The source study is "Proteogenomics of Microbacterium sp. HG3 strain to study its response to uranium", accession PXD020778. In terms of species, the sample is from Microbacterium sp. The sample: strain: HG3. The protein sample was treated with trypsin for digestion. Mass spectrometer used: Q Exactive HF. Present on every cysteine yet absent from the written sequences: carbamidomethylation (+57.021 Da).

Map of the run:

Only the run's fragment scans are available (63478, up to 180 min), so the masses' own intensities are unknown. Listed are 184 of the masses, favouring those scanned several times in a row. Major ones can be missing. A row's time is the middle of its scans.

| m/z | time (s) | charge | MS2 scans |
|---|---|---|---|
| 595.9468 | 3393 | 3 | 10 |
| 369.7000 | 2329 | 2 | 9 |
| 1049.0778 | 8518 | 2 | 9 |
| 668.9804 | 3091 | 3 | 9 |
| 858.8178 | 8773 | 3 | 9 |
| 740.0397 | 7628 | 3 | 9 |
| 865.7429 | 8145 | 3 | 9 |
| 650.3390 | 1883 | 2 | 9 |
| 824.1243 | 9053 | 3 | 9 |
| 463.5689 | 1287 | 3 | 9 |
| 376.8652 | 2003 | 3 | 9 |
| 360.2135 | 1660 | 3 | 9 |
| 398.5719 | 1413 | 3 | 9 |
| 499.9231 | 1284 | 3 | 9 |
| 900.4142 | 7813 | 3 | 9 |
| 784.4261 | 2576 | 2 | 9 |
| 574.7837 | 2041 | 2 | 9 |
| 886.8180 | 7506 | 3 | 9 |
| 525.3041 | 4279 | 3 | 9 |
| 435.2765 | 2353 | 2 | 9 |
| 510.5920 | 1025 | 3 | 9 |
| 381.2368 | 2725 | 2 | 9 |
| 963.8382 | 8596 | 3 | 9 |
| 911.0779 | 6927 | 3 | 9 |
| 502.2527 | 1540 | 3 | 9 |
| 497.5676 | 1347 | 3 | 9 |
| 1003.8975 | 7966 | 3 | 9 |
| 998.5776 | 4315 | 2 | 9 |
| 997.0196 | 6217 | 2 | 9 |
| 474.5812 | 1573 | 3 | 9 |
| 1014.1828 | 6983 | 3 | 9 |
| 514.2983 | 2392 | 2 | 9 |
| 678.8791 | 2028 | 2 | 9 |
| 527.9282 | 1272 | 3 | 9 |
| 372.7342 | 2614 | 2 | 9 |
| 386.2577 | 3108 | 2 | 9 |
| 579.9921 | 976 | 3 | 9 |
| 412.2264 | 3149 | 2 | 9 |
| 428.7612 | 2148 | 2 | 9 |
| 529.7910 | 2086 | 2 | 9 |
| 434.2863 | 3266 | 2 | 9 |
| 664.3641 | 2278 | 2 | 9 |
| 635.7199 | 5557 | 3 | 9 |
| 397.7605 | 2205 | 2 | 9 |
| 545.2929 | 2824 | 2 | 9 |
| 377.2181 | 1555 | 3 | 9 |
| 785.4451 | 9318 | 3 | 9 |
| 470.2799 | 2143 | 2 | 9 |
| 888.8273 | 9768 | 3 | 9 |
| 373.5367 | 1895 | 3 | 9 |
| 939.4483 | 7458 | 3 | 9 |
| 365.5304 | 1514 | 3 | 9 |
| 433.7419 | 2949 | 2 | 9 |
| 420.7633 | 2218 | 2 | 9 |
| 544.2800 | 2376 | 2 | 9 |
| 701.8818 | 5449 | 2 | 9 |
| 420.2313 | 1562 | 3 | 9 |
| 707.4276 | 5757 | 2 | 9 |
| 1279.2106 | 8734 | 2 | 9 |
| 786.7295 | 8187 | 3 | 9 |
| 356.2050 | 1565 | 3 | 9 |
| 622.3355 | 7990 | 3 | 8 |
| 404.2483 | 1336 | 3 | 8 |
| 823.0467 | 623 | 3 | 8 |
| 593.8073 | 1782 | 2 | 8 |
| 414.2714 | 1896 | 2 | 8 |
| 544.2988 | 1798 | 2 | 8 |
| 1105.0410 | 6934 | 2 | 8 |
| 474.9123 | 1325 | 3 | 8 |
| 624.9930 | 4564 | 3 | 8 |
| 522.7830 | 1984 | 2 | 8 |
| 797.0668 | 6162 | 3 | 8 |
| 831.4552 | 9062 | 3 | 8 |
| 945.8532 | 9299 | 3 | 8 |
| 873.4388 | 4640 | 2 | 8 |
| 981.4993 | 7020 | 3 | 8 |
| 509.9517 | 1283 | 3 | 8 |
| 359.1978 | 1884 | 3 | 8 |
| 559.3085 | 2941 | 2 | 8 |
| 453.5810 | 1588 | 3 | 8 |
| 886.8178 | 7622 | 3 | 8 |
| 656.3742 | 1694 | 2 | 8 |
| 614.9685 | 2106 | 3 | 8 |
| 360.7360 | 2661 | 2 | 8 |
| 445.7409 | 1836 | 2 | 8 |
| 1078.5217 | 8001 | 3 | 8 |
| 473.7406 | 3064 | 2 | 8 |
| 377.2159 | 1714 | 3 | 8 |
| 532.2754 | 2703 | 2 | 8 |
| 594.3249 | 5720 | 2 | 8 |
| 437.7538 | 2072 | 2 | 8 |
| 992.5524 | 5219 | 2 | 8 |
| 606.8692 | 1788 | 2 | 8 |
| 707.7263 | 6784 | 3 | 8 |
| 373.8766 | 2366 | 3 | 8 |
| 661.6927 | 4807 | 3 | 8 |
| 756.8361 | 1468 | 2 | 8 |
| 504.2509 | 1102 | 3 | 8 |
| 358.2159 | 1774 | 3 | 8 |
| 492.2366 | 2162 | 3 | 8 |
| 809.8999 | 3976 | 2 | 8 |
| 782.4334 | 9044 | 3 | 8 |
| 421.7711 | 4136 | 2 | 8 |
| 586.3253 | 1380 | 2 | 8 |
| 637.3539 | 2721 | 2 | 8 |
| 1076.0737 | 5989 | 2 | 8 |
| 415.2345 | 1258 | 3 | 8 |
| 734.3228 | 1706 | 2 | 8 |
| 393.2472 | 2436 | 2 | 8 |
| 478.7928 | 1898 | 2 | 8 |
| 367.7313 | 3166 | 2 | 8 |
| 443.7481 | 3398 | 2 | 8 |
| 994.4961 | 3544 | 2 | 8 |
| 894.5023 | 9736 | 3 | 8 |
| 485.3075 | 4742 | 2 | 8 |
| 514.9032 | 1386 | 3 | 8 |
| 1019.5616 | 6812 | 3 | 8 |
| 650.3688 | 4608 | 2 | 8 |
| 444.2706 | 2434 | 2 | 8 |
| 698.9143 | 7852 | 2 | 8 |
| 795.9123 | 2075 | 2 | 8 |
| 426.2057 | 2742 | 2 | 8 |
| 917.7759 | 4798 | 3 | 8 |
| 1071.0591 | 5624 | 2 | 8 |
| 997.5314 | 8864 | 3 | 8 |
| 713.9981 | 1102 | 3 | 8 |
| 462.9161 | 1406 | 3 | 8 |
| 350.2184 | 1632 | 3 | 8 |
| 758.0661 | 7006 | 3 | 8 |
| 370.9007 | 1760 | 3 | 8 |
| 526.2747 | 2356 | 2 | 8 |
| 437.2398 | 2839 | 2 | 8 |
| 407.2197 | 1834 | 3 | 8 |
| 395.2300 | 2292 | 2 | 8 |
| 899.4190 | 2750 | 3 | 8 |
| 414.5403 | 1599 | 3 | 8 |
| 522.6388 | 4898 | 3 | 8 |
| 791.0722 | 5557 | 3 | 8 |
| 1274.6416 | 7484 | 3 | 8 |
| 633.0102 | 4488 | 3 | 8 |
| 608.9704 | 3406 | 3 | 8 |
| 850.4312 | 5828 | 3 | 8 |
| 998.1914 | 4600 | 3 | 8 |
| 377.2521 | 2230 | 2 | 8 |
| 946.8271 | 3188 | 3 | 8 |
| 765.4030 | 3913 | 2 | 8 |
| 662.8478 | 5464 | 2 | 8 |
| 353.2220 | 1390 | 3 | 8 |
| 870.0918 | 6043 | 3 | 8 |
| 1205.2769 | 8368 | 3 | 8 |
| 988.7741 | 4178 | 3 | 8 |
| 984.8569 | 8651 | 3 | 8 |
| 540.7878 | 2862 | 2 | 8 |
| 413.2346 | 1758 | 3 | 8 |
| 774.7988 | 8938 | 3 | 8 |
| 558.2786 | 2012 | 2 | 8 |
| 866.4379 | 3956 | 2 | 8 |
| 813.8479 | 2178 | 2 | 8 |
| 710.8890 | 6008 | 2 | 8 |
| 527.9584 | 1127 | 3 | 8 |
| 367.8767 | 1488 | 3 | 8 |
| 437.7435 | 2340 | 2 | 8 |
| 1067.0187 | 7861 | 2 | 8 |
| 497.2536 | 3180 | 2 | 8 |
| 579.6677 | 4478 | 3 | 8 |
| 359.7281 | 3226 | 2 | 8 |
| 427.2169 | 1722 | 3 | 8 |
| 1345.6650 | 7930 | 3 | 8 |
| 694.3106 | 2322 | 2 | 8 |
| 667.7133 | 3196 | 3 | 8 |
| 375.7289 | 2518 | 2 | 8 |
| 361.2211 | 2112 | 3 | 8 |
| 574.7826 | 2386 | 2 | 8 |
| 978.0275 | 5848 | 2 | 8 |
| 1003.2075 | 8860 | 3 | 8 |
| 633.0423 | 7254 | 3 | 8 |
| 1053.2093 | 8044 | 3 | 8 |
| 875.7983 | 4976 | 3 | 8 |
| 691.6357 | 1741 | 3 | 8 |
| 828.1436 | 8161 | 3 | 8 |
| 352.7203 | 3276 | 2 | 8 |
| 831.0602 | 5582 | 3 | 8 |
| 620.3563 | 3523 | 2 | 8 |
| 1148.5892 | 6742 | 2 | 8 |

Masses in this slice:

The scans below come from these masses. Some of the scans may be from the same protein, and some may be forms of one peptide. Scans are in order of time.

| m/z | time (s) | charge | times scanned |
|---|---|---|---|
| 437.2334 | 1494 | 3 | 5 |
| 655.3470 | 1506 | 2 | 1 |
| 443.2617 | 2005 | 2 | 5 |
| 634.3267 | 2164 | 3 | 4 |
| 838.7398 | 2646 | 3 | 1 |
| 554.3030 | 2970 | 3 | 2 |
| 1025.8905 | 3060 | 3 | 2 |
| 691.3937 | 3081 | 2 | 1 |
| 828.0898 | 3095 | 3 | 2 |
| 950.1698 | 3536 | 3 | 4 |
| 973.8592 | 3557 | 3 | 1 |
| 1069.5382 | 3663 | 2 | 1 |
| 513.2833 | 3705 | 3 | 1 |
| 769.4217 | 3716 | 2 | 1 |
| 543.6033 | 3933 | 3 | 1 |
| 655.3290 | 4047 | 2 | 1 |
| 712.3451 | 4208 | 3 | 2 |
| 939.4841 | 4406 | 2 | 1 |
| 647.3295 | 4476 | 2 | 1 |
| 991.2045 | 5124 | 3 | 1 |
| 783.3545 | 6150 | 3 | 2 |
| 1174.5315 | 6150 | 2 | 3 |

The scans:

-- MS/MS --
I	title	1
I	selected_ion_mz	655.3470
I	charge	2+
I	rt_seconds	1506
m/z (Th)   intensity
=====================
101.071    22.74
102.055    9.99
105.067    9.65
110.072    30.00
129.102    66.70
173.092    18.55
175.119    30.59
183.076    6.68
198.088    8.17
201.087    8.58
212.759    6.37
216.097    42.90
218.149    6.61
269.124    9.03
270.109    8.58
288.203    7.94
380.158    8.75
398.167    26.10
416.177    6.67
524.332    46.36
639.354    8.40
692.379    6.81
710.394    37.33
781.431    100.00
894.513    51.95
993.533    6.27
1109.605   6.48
Labelled peaks: y1 (175.119); y2 (288.203); y4 (524.332); y5 (639.354); y6 (710.394); y7 (781.431); y8 (894.513); y10 (1109.605); b2 (201.087); b4 (416.177); y6-H2O (692.379); b2-H2O (183.076); b3-H2O (270.109); b4-H2O (398.167); a1 (102.055); a2 (173.092); internal SQ-H2O (198.088); internal SQ (216.097); immonium Q (101.071); immonium H (110.072)
Sequence: EASQIAADHVLR (99%)
From: Phosphoenolpyruvate carboxylase (ppc, A0A4Y4BB56, Microbacterium maritypicum)

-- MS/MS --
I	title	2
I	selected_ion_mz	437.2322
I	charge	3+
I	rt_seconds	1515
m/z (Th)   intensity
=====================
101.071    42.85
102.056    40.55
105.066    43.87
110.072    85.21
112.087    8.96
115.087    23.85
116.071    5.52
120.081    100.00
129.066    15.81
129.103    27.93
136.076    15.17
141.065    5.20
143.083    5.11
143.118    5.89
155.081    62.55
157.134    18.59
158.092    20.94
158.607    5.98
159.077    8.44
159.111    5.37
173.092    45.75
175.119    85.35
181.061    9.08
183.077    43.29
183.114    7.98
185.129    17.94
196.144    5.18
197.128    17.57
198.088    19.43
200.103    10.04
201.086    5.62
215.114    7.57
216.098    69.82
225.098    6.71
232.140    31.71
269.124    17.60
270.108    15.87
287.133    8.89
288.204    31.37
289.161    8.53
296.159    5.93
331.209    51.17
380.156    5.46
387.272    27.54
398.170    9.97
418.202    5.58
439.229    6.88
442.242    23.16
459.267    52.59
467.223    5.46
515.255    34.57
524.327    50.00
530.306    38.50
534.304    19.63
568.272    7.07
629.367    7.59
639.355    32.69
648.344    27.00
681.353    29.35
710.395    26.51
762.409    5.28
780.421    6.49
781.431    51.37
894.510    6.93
Same neutral mass as scan 1, in a different charge state and at about the same time. The peaks in common include scan 1's b2, y1, y2, y4, y5, y6, y7 and y8.
Labelled peaks: y1 (175.119); y2 (288.204); y3 (387.272); y4 (524.327); y5 (639.355); y6 (710.395); y7 (781.431); y8 (894.510); b2 (201.086); y1-NH3 (158.092); b2-H2O (183.077); b3-H2O (270.108); b4-H2O (398.170); a1 (102.056); a2 (173.092); internal ASQ-H2O (269.124); internal ASQ (287.133); immonium Q (101.071); immonium H (110.072); immonium R-NH3 (112.087)
Sequence: EASQIAADHVLR (99%)
From: Phosphoenolpyruvate carboxylase (ppc, A0A4Y4BB56, Microbacterium maritypicum)

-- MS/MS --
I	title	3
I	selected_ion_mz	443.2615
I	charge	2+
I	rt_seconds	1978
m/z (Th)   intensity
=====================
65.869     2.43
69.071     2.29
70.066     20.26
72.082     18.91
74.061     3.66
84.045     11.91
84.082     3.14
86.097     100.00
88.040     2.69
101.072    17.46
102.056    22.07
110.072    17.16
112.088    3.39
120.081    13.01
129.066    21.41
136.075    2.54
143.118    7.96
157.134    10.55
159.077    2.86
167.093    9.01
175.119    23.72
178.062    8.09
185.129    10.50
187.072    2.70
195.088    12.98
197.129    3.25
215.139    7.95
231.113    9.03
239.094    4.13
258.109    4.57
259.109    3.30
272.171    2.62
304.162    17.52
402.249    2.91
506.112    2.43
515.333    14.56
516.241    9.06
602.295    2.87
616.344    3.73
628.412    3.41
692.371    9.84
Labelled peaks: y1 (175.119); y3 (402.249); y4 (515.333); y5 (628.412); b2 (129.066); b3 (258.109); a2 (101.072); immonium V (72.082); immonium E-H2O (84.045); immonium L/I (86.097); immonium E (102.056); immonium R-NH3 (112.088)
Sequence: GAEIIQVR (99%)

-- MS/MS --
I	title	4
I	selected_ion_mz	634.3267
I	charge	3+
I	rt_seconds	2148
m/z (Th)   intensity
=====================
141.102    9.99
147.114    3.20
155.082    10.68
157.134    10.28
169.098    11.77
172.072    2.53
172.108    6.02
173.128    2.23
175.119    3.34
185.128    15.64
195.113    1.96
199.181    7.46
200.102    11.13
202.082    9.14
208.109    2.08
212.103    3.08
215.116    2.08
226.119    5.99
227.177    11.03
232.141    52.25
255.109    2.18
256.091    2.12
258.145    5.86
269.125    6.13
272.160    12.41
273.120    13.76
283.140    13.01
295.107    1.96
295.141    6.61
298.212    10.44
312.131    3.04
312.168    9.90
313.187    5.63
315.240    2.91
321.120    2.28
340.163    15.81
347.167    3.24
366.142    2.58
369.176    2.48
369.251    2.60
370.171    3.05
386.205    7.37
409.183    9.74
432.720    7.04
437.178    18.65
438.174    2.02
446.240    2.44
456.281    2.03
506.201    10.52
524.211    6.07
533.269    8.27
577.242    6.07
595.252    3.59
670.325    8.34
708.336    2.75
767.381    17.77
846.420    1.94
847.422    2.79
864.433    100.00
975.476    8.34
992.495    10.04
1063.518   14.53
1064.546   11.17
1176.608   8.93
Labelled peaks: y1 (175.119); y2 (232.141); y3 (347.167); y4 (446.240); y5 (533.269); y6 (670.325); y7 (767.381); y8 (864.433); y8^2 (432.720); y9 (992.495); y10 (1063.518); y11 (1176.608); b3 (172.072); b4 (269.125); b5 (340.163); y2-NH3 (215.116); y8-H2O (846.420); y9-NH3 (975.476); b6-NH3 (437.178); b7-NH3 (524.211); b8-NH3 (595.252); b9-NH3 (708.336); a5 (312.168); internal PA-CO (141.102); internal GP (155.082); internal AI-CO (157.134); internal PA (169.098); internal AQ-CO (172.108); internal AI (185.128); internal PP (195.113); internal IL-CO (199.181); internal AQ (200.102); internal NS (202.082); internal GGP (212.103); internal QP (226.119); internal IL (227.177); internal ANS-H2O (255.109); internal SAI (272.160); internal ANS (273.120); internal PAN (283.140); internal AIL (298.212); internal LAQ (313.187); internal AILA (369.251); internal PANS (370.171); internal NSAI (386.205)
Sequence: GGGPANSAILAQPPHSVDGR (99%)
From: Phosphoenolpyruvate carboxylase (ppc, A0A4Y4BB56, Microbacterium maritypicum)

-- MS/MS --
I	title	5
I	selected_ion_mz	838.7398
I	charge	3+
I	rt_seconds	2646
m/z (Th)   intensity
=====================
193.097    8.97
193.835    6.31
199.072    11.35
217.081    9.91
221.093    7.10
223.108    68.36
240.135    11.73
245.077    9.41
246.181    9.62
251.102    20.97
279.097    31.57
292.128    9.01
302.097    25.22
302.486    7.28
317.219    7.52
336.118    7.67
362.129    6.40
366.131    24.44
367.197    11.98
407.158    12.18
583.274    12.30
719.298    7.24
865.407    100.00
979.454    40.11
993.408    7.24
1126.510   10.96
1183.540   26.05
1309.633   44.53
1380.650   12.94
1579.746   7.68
Labelled peaks: y2 (246.181); y3 (317.219); y12 (1309.633); y13 (1380.650); y15 (1579.746); b3 (292.128); b4 (407.158); b8-H2O (719.298); b23-NH3^2 (1126.510); internal GYD (336.118)
Sequence: AGYDTAGTVVAQAPEHESENVAAVK (90%)
From: DUF3516 domain-containing protein (F6W70_11165, A0AAD3X240, Microbacterium maritypicum)
Probably co-isolated: SYDEGFNPNATDGYK, charge 2, m/z 839.36; its peaks: b2 (251.102); b3 (366.131); y3 (367.197); y5 (583.274); y8 (865.407); y11 (1183.540)

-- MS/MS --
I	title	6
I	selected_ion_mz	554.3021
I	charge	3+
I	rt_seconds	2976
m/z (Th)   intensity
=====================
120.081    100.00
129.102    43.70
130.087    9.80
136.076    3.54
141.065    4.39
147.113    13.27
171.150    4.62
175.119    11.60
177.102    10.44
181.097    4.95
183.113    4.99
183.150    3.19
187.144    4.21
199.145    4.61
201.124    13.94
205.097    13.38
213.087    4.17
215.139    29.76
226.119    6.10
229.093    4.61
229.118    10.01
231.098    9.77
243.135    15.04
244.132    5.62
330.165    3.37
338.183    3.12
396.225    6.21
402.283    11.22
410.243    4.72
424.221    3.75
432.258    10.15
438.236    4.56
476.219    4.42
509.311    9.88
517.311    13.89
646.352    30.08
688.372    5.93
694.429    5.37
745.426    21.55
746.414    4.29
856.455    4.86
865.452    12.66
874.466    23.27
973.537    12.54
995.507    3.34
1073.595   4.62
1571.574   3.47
Labelled peaks: y1 (147.113); y3 (402.283); y4 (517.311); y5 (646.352); y6 (745.426); y7 (874.466); y8 (973.537); b4 (476.219); b6 (688.372); y1-H2O (129.102); y1-NH3 (130.087); y7-H2O (856.455)
Sequence: MDKTIVVEVEDRVK (99%)
From: Small ribosomal subunit protein uS17 (rpsQ, A0AAD3ZZC7, Microbacterium maritypicum)

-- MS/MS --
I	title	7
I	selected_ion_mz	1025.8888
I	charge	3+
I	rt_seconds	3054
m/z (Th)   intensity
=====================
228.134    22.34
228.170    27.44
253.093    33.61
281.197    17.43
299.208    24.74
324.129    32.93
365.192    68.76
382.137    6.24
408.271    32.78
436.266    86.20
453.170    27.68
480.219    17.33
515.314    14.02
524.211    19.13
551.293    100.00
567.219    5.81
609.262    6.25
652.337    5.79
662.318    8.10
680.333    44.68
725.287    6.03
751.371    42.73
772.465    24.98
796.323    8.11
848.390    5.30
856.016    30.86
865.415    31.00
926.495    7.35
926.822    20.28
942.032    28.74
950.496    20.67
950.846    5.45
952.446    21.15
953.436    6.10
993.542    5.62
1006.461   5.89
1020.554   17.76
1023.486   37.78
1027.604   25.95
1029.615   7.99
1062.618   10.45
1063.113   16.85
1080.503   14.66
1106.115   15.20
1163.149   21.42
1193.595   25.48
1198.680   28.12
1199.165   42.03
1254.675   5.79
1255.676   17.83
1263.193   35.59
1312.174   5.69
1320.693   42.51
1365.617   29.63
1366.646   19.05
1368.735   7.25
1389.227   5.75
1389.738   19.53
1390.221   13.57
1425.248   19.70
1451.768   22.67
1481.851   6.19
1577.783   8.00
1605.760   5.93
Labelled peaks: y7 (772.465); y9 (1029.615); y9^2 (515.314); y15^2 (856.016); y17^2 (942.032); y20^2 (1062.618); y21^2 (1106.115); y22^2 (1163.149); y23^2 (1198.680); y24^2 (1263.193); y25^2 (1320.693); y26^2 (1389.227); b2 (228.170); b3 (299.208); b4 (436.266); b5 (551.293); b6 (680.333); b7 (751.371); b8 (865.415); b9 (952.446); b10 (1023.486); b11 (1080.503); b12 (1193.595); b14 (1365.617); b16 (1577.783); y11-H2O (1254.675); y11-NH3 (1255.676); y12-NH3 (1368.735); y13-NH3 (1481.851); y25-NH3^2 (1312.174); b3-H2O (281.197); b6-H2O (662.318); b8-NH3 (848.390); b10-NH3 (1006.461); b19-H2O^2 (950.496); a4 (408.271); a6 (652.337); internal IN (228.134); internal HD (253.093); internal AHD (324.129); internal HDE (382.137); internal AHDE (453.170); y20^2 iso1 (1063.113)
Sequence: VKAHDEANSAGIGDLVLINETRPLSATKR (99%)
From: Small ribosomal subunit protein uS17 (rpsQ, A0AAD3ZZC7, Microbacterium maritypicum)

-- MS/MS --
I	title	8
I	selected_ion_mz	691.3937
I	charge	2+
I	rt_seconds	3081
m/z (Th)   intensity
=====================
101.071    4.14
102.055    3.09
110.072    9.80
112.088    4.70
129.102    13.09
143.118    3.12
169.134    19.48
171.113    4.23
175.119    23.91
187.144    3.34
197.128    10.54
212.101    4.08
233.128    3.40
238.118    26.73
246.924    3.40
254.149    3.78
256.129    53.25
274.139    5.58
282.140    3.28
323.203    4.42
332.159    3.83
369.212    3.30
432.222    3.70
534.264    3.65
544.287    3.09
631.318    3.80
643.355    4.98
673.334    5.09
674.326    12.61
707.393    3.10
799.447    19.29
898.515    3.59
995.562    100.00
Labelled peaks: y1 (175.119); y6 (544.287); y7 (643.355); y9 (799.447); y10 (898.515); y11 (995.562); b3 (274.139); b3-H2O (256.129); b4-H2O (369.212); internal PV-CO (169.134); internal PV (197.128); internal PVG (254.149); immonium R-NH3 (112.088)
Sequence: ATTIPVGVVTGGGPR (99%)

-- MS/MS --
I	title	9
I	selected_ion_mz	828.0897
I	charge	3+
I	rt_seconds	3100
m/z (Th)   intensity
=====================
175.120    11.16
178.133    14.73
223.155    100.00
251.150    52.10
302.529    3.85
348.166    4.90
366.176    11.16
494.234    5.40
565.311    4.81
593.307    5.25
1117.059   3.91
Labelled peaks: y1 (175.120); b2 (251.150); b3 (366.176); b4 (494.234); b5 (593.307); b3-H2O (348.166); a2 (223.155); a5 (565.311)
Sequence: HIDQVAAATLLASSPTEEERTSR (60%)
From: Phosphoenolpyruvate carboxylase (ppc, A0A4Y4BB56, Microbacterium maritypicum), if the peptide is right

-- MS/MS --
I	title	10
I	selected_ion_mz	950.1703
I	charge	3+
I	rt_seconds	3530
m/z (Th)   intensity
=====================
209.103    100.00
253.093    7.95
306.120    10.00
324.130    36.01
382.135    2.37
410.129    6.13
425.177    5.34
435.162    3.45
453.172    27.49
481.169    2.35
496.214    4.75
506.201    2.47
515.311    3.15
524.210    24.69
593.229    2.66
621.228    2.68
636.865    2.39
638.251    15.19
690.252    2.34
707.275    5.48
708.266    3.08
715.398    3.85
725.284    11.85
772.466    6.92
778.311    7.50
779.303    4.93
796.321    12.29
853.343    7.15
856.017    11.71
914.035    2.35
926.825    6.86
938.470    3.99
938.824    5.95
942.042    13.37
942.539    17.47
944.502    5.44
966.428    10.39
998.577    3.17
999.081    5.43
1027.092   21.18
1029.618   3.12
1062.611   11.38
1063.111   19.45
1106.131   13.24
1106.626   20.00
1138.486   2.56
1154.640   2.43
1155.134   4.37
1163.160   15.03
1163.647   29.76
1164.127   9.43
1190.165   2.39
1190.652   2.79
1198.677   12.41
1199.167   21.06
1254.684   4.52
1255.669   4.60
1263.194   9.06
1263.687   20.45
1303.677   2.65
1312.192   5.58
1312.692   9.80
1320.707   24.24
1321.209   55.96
Against scan 7, the neutral mass is about 227.16 Da lighter. Recurring here: that scan's y15^2, y17^2, y20^2, y21^2, y22^2, y23^2, y24^2 and y25^2. Shifted by that mass: that scan's b5 to 324.130 (b3 here), b6 to 453.172 (b4 here), b7 to 524.210 (b5 here), b8 to 638.251 (b6 here), b9 to 725.284 (b7 here).
Labelled peaks: y7 (772.466); y9 (1029.618); y9^2 (515.311); y15^2 (856.017); y17^2 (942.042); y18^2 (998.577); y19^2 (1027.092); y20^2 (1062.611); y21^2 (1106.131); y22^2 (1163.160); y23^2 (1198.677); y24^2 (1263.194); y25^2 (1320.707); b2 (209.103); b3 (324.130); b4 (453.172); b5 (524.210); b6 (638.251); b7 (725.284); b8 (796.321); b9 (853.343); b10 (966.428); b12 (1138.486); y11-H2O (1254.684); y11-NH3 (1255.669); y22-NH3^2 (1154.640); y23-NH3^2 (1190.165); y25-NH3^2 (1312.192); b3-H2O (306.120); b4-H2O (435.162); b5-H2O (506.201); b6-NH3 (621.228); b7-H2O (707.275); b7-NH3 (708.266); b8-H2O (778.311); b8-NH3 (779.303); a4 (425.177); a5 (496.214); parent-NH3^3 (944.502); internal HD (253.093); internal HDE (382.135); y17^2 iso1 (942.539); y18^2 iso1 (999.081); y20^2 iso1 (1063.111); y21^2 iso1 (1106.626); y22-NH3^2 iso1 (1155.134); y24^2 iso1 (1263.687); y25-NH3^2 iso1 (1312.692); y25^2 iso1 (1321.209)
Sequence: AHDEANSAGIGDLVLINETRPLSATKR (99%)
From: Small ribosomal subunit protein uS17 (rpsQ, A0AAD3ZZC7, Microbacterium maritypicum)

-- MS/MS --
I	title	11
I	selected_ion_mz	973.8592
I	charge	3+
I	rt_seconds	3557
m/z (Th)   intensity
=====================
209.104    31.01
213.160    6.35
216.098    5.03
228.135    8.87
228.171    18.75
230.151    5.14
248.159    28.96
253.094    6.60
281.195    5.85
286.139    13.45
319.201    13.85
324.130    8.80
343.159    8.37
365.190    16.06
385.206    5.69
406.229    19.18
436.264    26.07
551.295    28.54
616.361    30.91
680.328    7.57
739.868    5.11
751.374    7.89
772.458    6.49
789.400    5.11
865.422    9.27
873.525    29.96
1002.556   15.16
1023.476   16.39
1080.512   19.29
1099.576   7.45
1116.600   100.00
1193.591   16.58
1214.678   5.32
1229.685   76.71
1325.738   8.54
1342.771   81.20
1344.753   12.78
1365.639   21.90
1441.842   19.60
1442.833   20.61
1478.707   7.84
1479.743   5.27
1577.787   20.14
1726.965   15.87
Relative to scan 7, the neutral mass is about 156.09 Da lighter. Recurring here: that scan's b6, b7, b8, b10, b11, b12, b14 and b16. Shifted by that mass: that scan's y7 to 616.361 (y6 here), y9 to 873.525 (y8 here).
Labelled peaks: y2 (248.159); y3 (319.201); y4 (406.229); y6 (616.361); y7 (772.458); y8 (873.525); y9 (1002.556); y10 (1116.600); y11 (1229.685); y12 (1342.771); y13 (1441.842); y16 (1726.965); b2 (228.171); b4 (436.264); b5 (551.295); b6 (680.328); b7 (751.374); b8 (865.422); b10 (1023.476); b11 (1080.512); b12 (1193.591); b14 (1365.639); b15 (1478.707); b15^2 (739.868); b16 (1577.787); b16^2 (789.400); y2-H2O (230.151); y10-NH3 (1099.576); y12-NH3 (1325.738); b3-H2O (281.195); internal AH (209.104); internal LV (213.160); internal SAG (216.098); internal IN (228.135); internal HD (253.094); internal IGD (286.139); internal AHD (324.130); internal GIGD (343.159); internal GDLV (385.206); y13 iso1 (1442.833)
Sequence: VKAHDEANSAGIGDLVLINETRPLSATK (99%)
From: Small ribosomal subunit protein uS17 (rpsQ, A0AAD3ZZC7, Microbacterium maritypicum)

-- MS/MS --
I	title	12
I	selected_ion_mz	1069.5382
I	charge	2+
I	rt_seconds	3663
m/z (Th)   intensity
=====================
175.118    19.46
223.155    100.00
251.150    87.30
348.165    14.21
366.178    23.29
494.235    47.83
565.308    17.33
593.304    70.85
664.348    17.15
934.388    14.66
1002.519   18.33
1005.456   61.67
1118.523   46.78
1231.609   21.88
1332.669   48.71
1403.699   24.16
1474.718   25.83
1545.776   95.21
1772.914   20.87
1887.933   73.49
Labelled peaks: y1 (175.118); y9 (1005.456); y10 (1118.523); y11 (1231.609); y12 (1332.669); y13 (1403.699); y14 (1474.718); y15 (1545.776); y17 (1772.914); y18 (1887.933); b2 (251.150); b3 (366.178); b4 (494.235); b5 (593.304); b6 (664.348); b3-H2O (348.165); a2 (223.155); a5 (565.308)
Sequence: HIDQVAAATLLASSPTEEER (99%)
From: Phosphoenolpyruvate carboxylase (ppc, A0A4Y4BB56, Microbacterium maritypicum)

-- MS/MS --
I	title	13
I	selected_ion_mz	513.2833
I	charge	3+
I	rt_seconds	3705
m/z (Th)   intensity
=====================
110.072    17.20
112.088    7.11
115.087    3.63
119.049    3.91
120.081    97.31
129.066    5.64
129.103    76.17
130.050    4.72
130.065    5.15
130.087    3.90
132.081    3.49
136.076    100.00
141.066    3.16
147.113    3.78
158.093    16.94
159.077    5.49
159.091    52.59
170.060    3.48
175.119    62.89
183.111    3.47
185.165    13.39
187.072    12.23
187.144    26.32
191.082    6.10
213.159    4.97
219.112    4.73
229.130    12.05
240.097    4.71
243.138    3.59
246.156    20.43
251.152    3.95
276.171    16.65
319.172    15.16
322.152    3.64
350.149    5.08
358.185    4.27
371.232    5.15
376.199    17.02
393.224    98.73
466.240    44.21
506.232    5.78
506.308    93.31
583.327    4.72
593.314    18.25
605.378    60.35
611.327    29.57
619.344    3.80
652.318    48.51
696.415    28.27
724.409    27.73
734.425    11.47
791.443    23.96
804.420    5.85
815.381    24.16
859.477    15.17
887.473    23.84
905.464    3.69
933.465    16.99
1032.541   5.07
Labelled peaks: y1 (175.119); y2 (246.156); y3 (393.224); y4 (506.308); y5 (605.378); y6 (734.425); y7 (791.443); b2 (276.171); b5 (619.344); b7 (804.420); b8 (933.465); b9 (1032.541); y1-NH3 (158.093); y2-NH3 (229.130); y3-NH3 (376.199); internal GE-CO (159.077); internal VI-CO (185.165); internal GE (187.072); internal VI (213.159); internal FA (219.112); immonium R-NH3 (112.088); immonium F (120.081)
Sequence: FKLTEQGEVIFAR (99%)
From: Phosphoenolpyruvate carboxylase (ppc, A0A4Y4BB56, Microbacterium maritypicum)
Probably co-isolated: RVPGGGSLYWFSGR, charge 3, m/z 513.60; its peaks: y3 (319.172); y4 (466.240); b7 (611.327); y5 (652.318); b8 (724.409); y6 (815.381); b9 (887.473)

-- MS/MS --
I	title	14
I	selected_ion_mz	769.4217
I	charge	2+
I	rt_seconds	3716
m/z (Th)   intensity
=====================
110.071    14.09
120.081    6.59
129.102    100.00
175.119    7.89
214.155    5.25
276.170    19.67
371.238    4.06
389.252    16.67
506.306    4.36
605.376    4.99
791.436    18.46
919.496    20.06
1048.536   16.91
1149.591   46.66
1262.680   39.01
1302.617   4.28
The same neutral mass as scan 13, in a different charge state and at about the same time. The peaks in common include scan 13's b2, y1, y4, y5 and y7.
Labelled peaks: y1 (175.119); y4 (506.306); y5 (605.376); y7 (791.436); y8 (919.496); y9 (1048.536); y10 (1149.591); y11 (1262.680); b2 (276.170); b3 (389.252); b3-H2O (371.238); immonium F (120.081)
Sequence: FKLTEQGEVIFAR (99%)
From: Phosphoenolpyruvate carboxylase (ppc, A0A4Y4BB56, Microbacterium maritypicum)

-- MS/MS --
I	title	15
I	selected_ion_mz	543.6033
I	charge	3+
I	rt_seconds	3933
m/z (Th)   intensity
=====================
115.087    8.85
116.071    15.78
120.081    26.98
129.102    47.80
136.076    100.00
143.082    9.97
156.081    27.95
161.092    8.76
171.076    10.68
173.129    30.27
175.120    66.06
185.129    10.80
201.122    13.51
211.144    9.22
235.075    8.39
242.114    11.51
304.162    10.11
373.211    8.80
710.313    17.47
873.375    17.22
Labelled peaks: y1 (175.120); y2 (304.162); y5 (710.313); y6 (873.375); b4 (373.211); b2-H2O (171.076); b3-H2O (242.114); a2 (161.092); internal AA-CO (115.087); internal AA (143.082); internal AL (185.129); immonium Y (136.076)
Sequence: STALLQAAYNYEER (90%)
From: Thymidine kinase (MLI01_04910, A0A4Y4B1W7, Microbacterium maritypicum)

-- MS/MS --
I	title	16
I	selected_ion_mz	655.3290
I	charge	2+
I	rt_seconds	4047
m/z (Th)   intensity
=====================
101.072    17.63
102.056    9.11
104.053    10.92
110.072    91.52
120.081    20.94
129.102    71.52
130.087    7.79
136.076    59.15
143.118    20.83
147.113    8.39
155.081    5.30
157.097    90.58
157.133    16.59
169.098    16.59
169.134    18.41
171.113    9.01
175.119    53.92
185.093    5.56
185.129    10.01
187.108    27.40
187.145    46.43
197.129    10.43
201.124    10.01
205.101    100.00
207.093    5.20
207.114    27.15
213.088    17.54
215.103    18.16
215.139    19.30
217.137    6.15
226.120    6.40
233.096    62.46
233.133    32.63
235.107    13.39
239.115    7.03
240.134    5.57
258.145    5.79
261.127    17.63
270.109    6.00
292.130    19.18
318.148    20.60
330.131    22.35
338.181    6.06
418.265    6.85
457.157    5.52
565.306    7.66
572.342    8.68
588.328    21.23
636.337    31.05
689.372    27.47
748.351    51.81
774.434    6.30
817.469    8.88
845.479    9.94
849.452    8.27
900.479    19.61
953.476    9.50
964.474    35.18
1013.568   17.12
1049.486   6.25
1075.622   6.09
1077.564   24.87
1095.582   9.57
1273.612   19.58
Labelled peaks: y1 (147.113); y4 (418.265); y5 (565.306); y6 (636.337); y8 (849.452); y9 (964.474); y10 (1077.564); b2 (233.096); y1-H2O (129.102); y1-NH3 (130.087); y2-NH3 (201.124); y6-CH4SO (572.342); y9-CH4SO (900.479); y10-CH4SO (1013.568); a2 (205.101); internal VAM[+15.9949] (318.148); immonium M (104.053)
Sequence: TMIDNVAM[+15.9949]SLAK (99%)
From: Phosphoenolpyruvate carboxylase (ppc, A0A4Y4BB56, Microbacterium maritypicum)

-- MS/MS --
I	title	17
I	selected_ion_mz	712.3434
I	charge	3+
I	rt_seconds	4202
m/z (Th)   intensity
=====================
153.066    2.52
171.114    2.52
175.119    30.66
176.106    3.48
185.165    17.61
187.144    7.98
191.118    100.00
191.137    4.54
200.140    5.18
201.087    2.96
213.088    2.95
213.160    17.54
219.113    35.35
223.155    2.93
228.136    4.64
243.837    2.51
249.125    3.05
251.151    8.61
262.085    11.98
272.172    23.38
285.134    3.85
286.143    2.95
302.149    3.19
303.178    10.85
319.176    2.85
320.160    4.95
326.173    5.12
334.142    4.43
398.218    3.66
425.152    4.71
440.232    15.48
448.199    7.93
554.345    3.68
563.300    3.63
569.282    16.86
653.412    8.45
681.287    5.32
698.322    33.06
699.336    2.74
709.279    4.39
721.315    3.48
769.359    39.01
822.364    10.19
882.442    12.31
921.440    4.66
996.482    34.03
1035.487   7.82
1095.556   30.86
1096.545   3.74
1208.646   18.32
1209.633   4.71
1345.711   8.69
Labelled peaks: y1 (175.119); y2 (303.178); y3 (440.232); y4 (569.282); y5 (698.322); y6 (769.359); y7 (882.442); y8 (996.482); y9 (1095.556); y10 (1208.646); y11 (1345.711); b2 (219.113); b3 (320.160); y5-NH3 (681.287); b3-H2O (302.149); a2 (191.118); internal LV-CO (185.165); internal NL-CO (200.140); internal AE (201.087); internal LV (213.160); internal HL-CO (223.155); internal NL (228.136); internal FT (249.125); internal HL (251.151); internal TC (262.085); internal FH (285.134); internal FHL (398.218); internal TCY (425.152); internal YFH (448.199)
Sequence: AFTCYFHLVNLAEEHQR (99%)
From: Phosphoenolpyruvate carboxylase (ppc, A0A4Y4BB56, Microbacterium maritypicum)

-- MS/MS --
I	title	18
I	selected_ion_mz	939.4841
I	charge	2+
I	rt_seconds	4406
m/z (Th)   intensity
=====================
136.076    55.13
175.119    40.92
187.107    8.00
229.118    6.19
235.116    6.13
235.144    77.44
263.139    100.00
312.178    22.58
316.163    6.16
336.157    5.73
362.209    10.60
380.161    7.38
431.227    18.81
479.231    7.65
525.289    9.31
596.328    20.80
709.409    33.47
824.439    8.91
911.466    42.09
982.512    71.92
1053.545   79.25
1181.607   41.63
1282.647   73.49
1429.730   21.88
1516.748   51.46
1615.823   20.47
Labelled peaks: y1 (175.119); y2 (312.178); y4 (525.289); y5 (596.328); y6 (709.409); y7 (824.439); y8 (911.466); y9 (982.512); y10 (1053.545); y11 (1181.607); y13 (1429.730); y14 (1516.748); y15 (1615.823); b2 (263.139); b3 (362.209); b12 (1282.647); b4-H2O (431.227); a2 (235.144); internal VS (187.107); internal DL (229.118); internal SFT (336.157); immonium Y (136.076)
Sequence: YVVSFTQAASDLANVHR (99%)
From: Phosphoenolpyruvate carboxylase (ppc, A0A4Y4BB56, Microbacterium maritypicum)

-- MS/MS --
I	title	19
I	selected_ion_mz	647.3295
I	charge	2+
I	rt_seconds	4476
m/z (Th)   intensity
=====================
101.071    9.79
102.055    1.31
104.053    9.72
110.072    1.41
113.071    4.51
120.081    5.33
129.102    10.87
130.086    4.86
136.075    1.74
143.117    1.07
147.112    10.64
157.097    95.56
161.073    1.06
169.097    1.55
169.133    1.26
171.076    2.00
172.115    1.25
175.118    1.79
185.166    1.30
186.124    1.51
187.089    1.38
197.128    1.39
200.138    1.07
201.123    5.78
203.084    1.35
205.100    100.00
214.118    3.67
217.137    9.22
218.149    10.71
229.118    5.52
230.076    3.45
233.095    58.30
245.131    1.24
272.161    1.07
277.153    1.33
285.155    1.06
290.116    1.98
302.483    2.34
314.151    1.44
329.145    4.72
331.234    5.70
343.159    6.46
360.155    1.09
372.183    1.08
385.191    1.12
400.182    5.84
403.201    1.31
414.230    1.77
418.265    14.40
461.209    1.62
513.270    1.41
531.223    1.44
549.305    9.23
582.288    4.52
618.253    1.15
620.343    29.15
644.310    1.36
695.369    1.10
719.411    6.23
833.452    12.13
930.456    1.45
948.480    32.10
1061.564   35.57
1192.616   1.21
Relative to scan 16, this peptide measures about 16.00 Da lighter. Recurring here: scan 16's b2, y1 and y4. Moved by the same mass: scan 16's y5 to 549.305, y6 to 620.343, y8 to 833.452, y9 to 948.480, y10 to 1061.564.
Labelled peaks: y1 (147.112); y2 (218.149); y3 (331.234); y4 (418.265); y5 (549.305); y6 (620.343); y7 (719.411); y8 (833.452); y9 (948.480); y10 (1061.564); y11 (1192.616); b2 (233.095); b4 (461.209); y1-H2O (129.102); y1-NH3 (130.086); y2-H2O (200.138); y2-NH3 (201.123); a2 (205.100); internal NV-CO (186.124); internal AM (203.084); internal NV (214.118); internal MI-CO (217.137); internal ID (229.118); internal DN (230.076); internal MI (245.131); internal SLA (272.161); internal NVA (285.155); internal AMS (290.116); internal DNV (329.145); internal IDN (343.159); internal MID (360.155); internal DNVA (400.182); internal AMSL (403.201); immonium M (104.053)
Sequence: TMIDNVAMSLAK (99%)
From: Phosphoenolpyruvate carboxylase (ppc, A0A4Y4BB56, Microbacterium maritypicum)

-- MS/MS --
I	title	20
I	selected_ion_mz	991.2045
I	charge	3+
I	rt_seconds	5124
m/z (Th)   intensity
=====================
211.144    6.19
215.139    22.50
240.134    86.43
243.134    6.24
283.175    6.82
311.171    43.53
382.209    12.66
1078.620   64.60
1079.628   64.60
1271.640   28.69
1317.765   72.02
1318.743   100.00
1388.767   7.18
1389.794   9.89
Labelled peaks: y10 (1078.620); y13 (1317.765); y14 (1388.767); b13 (1271.640); internal AAP (240.134); internal AAPA (311.171); internal PAAAA (382.209); y10 iso1 (1079.628)
Sequence: EDVLKAAETATAAPAAAAPAAPAPLEVSPLR selected as M+2 (60%)

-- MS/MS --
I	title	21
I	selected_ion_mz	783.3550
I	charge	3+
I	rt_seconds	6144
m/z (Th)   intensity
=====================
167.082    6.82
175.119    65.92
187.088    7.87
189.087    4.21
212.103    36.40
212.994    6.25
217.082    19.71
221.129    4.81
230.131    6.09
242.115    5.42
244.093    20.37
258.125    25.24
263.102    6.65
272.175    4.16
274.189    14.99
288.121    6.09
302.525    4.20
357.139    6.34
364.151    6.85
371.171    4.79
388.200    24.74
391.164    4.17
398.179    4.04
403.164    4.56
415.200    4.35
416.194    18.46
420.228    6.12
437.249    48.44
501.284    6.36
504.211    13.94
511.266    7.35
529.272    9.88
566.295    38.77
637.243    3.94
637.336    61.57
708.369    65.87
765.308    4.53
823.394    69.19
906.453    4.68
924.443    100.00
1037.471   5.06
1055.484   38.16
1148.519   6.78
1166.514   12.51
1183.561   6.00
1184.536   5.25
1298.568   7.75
Labelled peaks: y1 (175.119); y2 (274.189); y3 (437.249); y4 (566.295); y5 (637.336); y6 (708.369); y7 (823.394); y8 (924.443); y9 (1055.484); y10 (1183.561); y11 (1298.568); b4 (416.194); b5 (529.272); y3-NH3 (420.228); y9-H2O (1037.471); y10-NH3 (1166.514); b3-H2O (212.103); b4-H2O (398.179); b5-H2O (511.266); a4 (388.200); a5 (501.284); internal DT-CO (189.087); internal DT (217.082); internal AW-CO (230.131); internal DQ (244.093); internal AW (258.125); internal FD (263.102); internal TDA (288.121); internal TFD (364.151); internal FDQ (391.164); internal WLD (415.200)
Sequence: GTAWLDTGTFDQMTDAAEYVR (99%)

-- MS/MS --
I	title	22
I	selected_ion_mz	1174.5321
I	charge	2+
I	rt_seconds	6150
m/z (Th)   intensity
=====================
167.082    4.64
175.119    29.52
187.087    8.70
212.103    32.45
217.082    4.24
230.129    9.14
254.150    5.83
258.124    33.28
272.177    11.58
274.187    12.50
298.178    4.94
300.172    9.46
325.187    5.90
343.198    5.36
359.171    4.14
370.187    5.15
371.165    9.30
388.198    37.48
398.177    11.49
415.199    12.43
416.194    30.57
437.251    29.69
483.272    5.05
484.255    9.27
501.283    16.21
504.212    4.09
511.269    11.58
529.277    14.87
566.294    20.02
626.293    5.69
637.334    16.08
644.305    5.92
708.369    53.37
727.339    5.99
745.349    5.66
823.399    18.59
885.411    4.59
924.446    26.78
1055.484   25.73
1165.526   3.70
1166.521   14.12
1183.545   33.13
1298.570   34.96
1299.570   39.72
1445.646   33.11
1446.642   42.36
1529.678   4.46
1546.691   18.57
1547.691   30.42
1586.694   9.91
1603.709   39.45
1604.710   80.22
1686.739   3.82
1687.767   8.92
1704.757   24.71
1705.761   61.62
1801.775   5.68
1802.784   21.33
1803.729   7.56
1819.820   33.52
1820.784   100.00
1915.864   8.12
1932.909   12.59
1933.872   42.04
The same neutral mass as scan 21, at another charge and at about the same time. Shared peaks include that scan's y4, y5, y6, y7, y8, y9, y10 and y11.
Labelled peaks: y1 (175.119); y2 (274.187); y3 (437.251); y4 (566.294); y5 (637.334); y6 (708.369); y7 (823.399); y8 (924.446); y9 (1055.484); y10 (1183.545); y11 (1298.570); y12 (1445.646); y13 (1546.691); y14 (1603.709); y15 (1704.757); b4 (416.194); b5 (529.277); b6 (644.305); b7 (745.349); b11 (1165.526); y10-NH3 (1166.521); y14-NH3 (1586.694); y15-H2O (1686.739); y16-H2O (1801.775); b3-H2O (212.103); b5-H2O (511.269); b6-H2O (626.293); b7-H2O (727.339); b9-H2O (885.411); a4 (388.198); a5 (501.283); internal DT (217.082); internal AW-CO (230.129); internal AW (258.124); internal WL-CO (272.177); internal WL (300.172); internal TAW (359.171); internal WLD (415.199); y11 iso1 (1299.570); y12 iso1 (1446.642); y13 iso1 (1547.691)
Sequence: GTAWLDTGTFDQMTDAAEYVR (99%)

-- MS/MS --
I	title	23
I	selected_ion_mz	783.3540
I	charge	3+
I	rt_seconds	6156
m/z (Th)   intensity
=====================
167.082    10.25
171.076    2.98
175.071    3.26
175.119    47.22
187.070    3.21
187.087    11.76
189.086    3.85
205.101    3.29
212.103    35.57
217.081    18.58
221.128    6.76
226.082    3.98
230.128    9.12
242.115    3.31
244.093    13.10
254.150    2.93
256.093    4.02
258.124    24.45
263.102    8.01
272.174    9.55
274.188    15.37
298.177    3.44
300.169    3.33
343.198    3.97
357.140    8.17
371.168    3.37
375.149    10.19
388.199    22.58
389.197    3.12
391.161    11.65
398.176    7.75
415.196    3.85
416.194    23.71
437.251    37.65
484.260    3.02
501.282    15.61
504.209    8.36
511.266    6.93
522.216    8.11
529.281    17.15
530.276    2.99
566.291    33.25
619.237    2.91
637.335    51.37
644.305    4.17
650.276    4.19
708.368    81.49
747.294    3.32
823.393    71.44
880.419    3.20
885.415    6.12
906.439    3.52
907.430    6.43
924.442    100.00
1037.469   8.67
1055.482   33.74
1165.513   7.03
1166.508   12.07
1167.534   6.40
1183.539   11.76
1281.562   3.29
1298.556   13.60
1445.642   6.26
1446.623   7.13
Same precursor as scan 21 and at about the same time. Recurring here: that scan's y4, y5, y6, y7, y8, y9, y10 and y11.
Labelled peaks: y1 (175.119); y2 (274.188); y3 (437.251); y4 (566.291); y5 (637.335); y6 (708.368); y7 (823.393); y8 (924.442); y9 (1055.482); y10 (1183.539); y11 (1298.556); y12 (1445.642); b4 (416.194); b5 (529.281); b6 (644.305); b11 (1165.513); y8-H2O (906.439); y9-H2O (1037.469); y10-NH3 (1166.508); b3-H2O (212.103); b4-H2O (398.176); b5-H2O (511.266); b9-H2O (885.415); a4 (388.199); a5 (501.282); internal DA (187.070); internal DT-CO (189.086); internal DT (217.081); internal AW-CO (230.128); internal DQ (244.093); internal AW (258.124); internal FD (263.102); internal WL-CO (272.174); internal WL (300.169); internal DTGT (375.149); internal FDQ (391.161); internal WLD (415.196)
Sequence: GTAWLDTGTFDQMTDAAEYVR (99%)

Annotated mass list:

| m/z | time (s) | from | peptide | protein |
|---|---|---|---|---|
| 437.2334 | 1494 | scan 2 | EASQIAADHVLR | ppc |
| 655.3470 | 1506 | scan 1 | EASQIAADHVLR | ppc |
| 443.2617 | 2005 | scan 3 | GAEIIQVR | - |
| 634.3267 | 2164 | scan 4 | GGGPANSAILAQPPHSVDGR | ppc |
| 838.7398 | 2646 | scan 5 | AGYDTAGTVVAQAPEHESENVAAVK | DUF3516 domain-containing protein (A0AAD3X240) |
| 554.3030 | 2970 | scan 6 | MDKTIVVEVEDRVK | rpsQ |
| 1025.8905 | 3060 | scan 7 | VKAHDEANSAGIGDLVLINETRPLSATKR | rpsQ |
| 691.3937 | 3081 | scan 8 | ATTIPVGVVTGGGPR | - |
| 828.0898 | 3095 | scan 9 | HIDQVAAATLLASSPTEEERTSR (uncertain) | ppc, if the peptide is right |
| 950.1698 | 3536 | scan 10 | AHDEANSAGIGDLVLINETRPLSATKR | rpsQ |
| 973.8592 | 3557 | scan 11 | VKAHDEANSAGIGDLVLINETRPLSATK | rpsQ |
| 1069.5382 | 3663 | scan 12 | HIDQVAAATLLASSPTEEER | ppc |
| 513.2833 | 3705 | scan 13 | FKLTEQGEVIFAR | ppc |
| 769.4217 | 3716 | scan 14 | FKLTEQGEVIFAR | ppc |
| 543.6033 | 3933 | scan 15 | STALLQAAYNYEER | Thymidine kinase (A0A4Y4B1W7) |
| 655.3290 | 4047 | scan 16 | TMIDNVAM[+15.9949]SLAK | ppc |
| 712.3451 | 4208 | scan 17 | AFTCYFHLVNLAEEHQR | ppc |
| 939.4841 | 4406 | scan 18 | YVVSFTQAASDLANVHR | ppc |
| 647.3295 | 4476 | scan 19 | TMIDNVAMSLAK | ppc |
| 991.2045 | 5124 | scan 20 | EDVLKAAETATAAPAAAAPAAPAPLEVSPLR selected as M+2 (uncertain) | - |
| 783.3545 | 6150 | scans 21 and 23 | GTAWLDTGTFDQMTDAAEYVR | - |
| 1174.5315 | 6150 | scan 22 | GTAWLDTGTFDQMTDAAEYVR | - |

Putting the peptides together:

- Scans 1, 2, 4, 12, 13, 14, 16, 17, 18 and 19: 7 peptides of Phosphoenolpyruvate carboxylase (ppc, A0A4Y4BB56, Microbacterium maritypicum). These scans cover residues 99-115, 296-307, 481-497, 602-634, 644-663 and 777-788 of its 897 residues. Scan 9 may belong here too.
- Scans 6, 7, 10 and 11: 4 peptides of Small ribosomal subunit protein uS17 (rpsQ, A0AAD3ZZC7, Microbacterium maritypicum). These scans cover residues 44-57 and 71-99 of its 110 residues.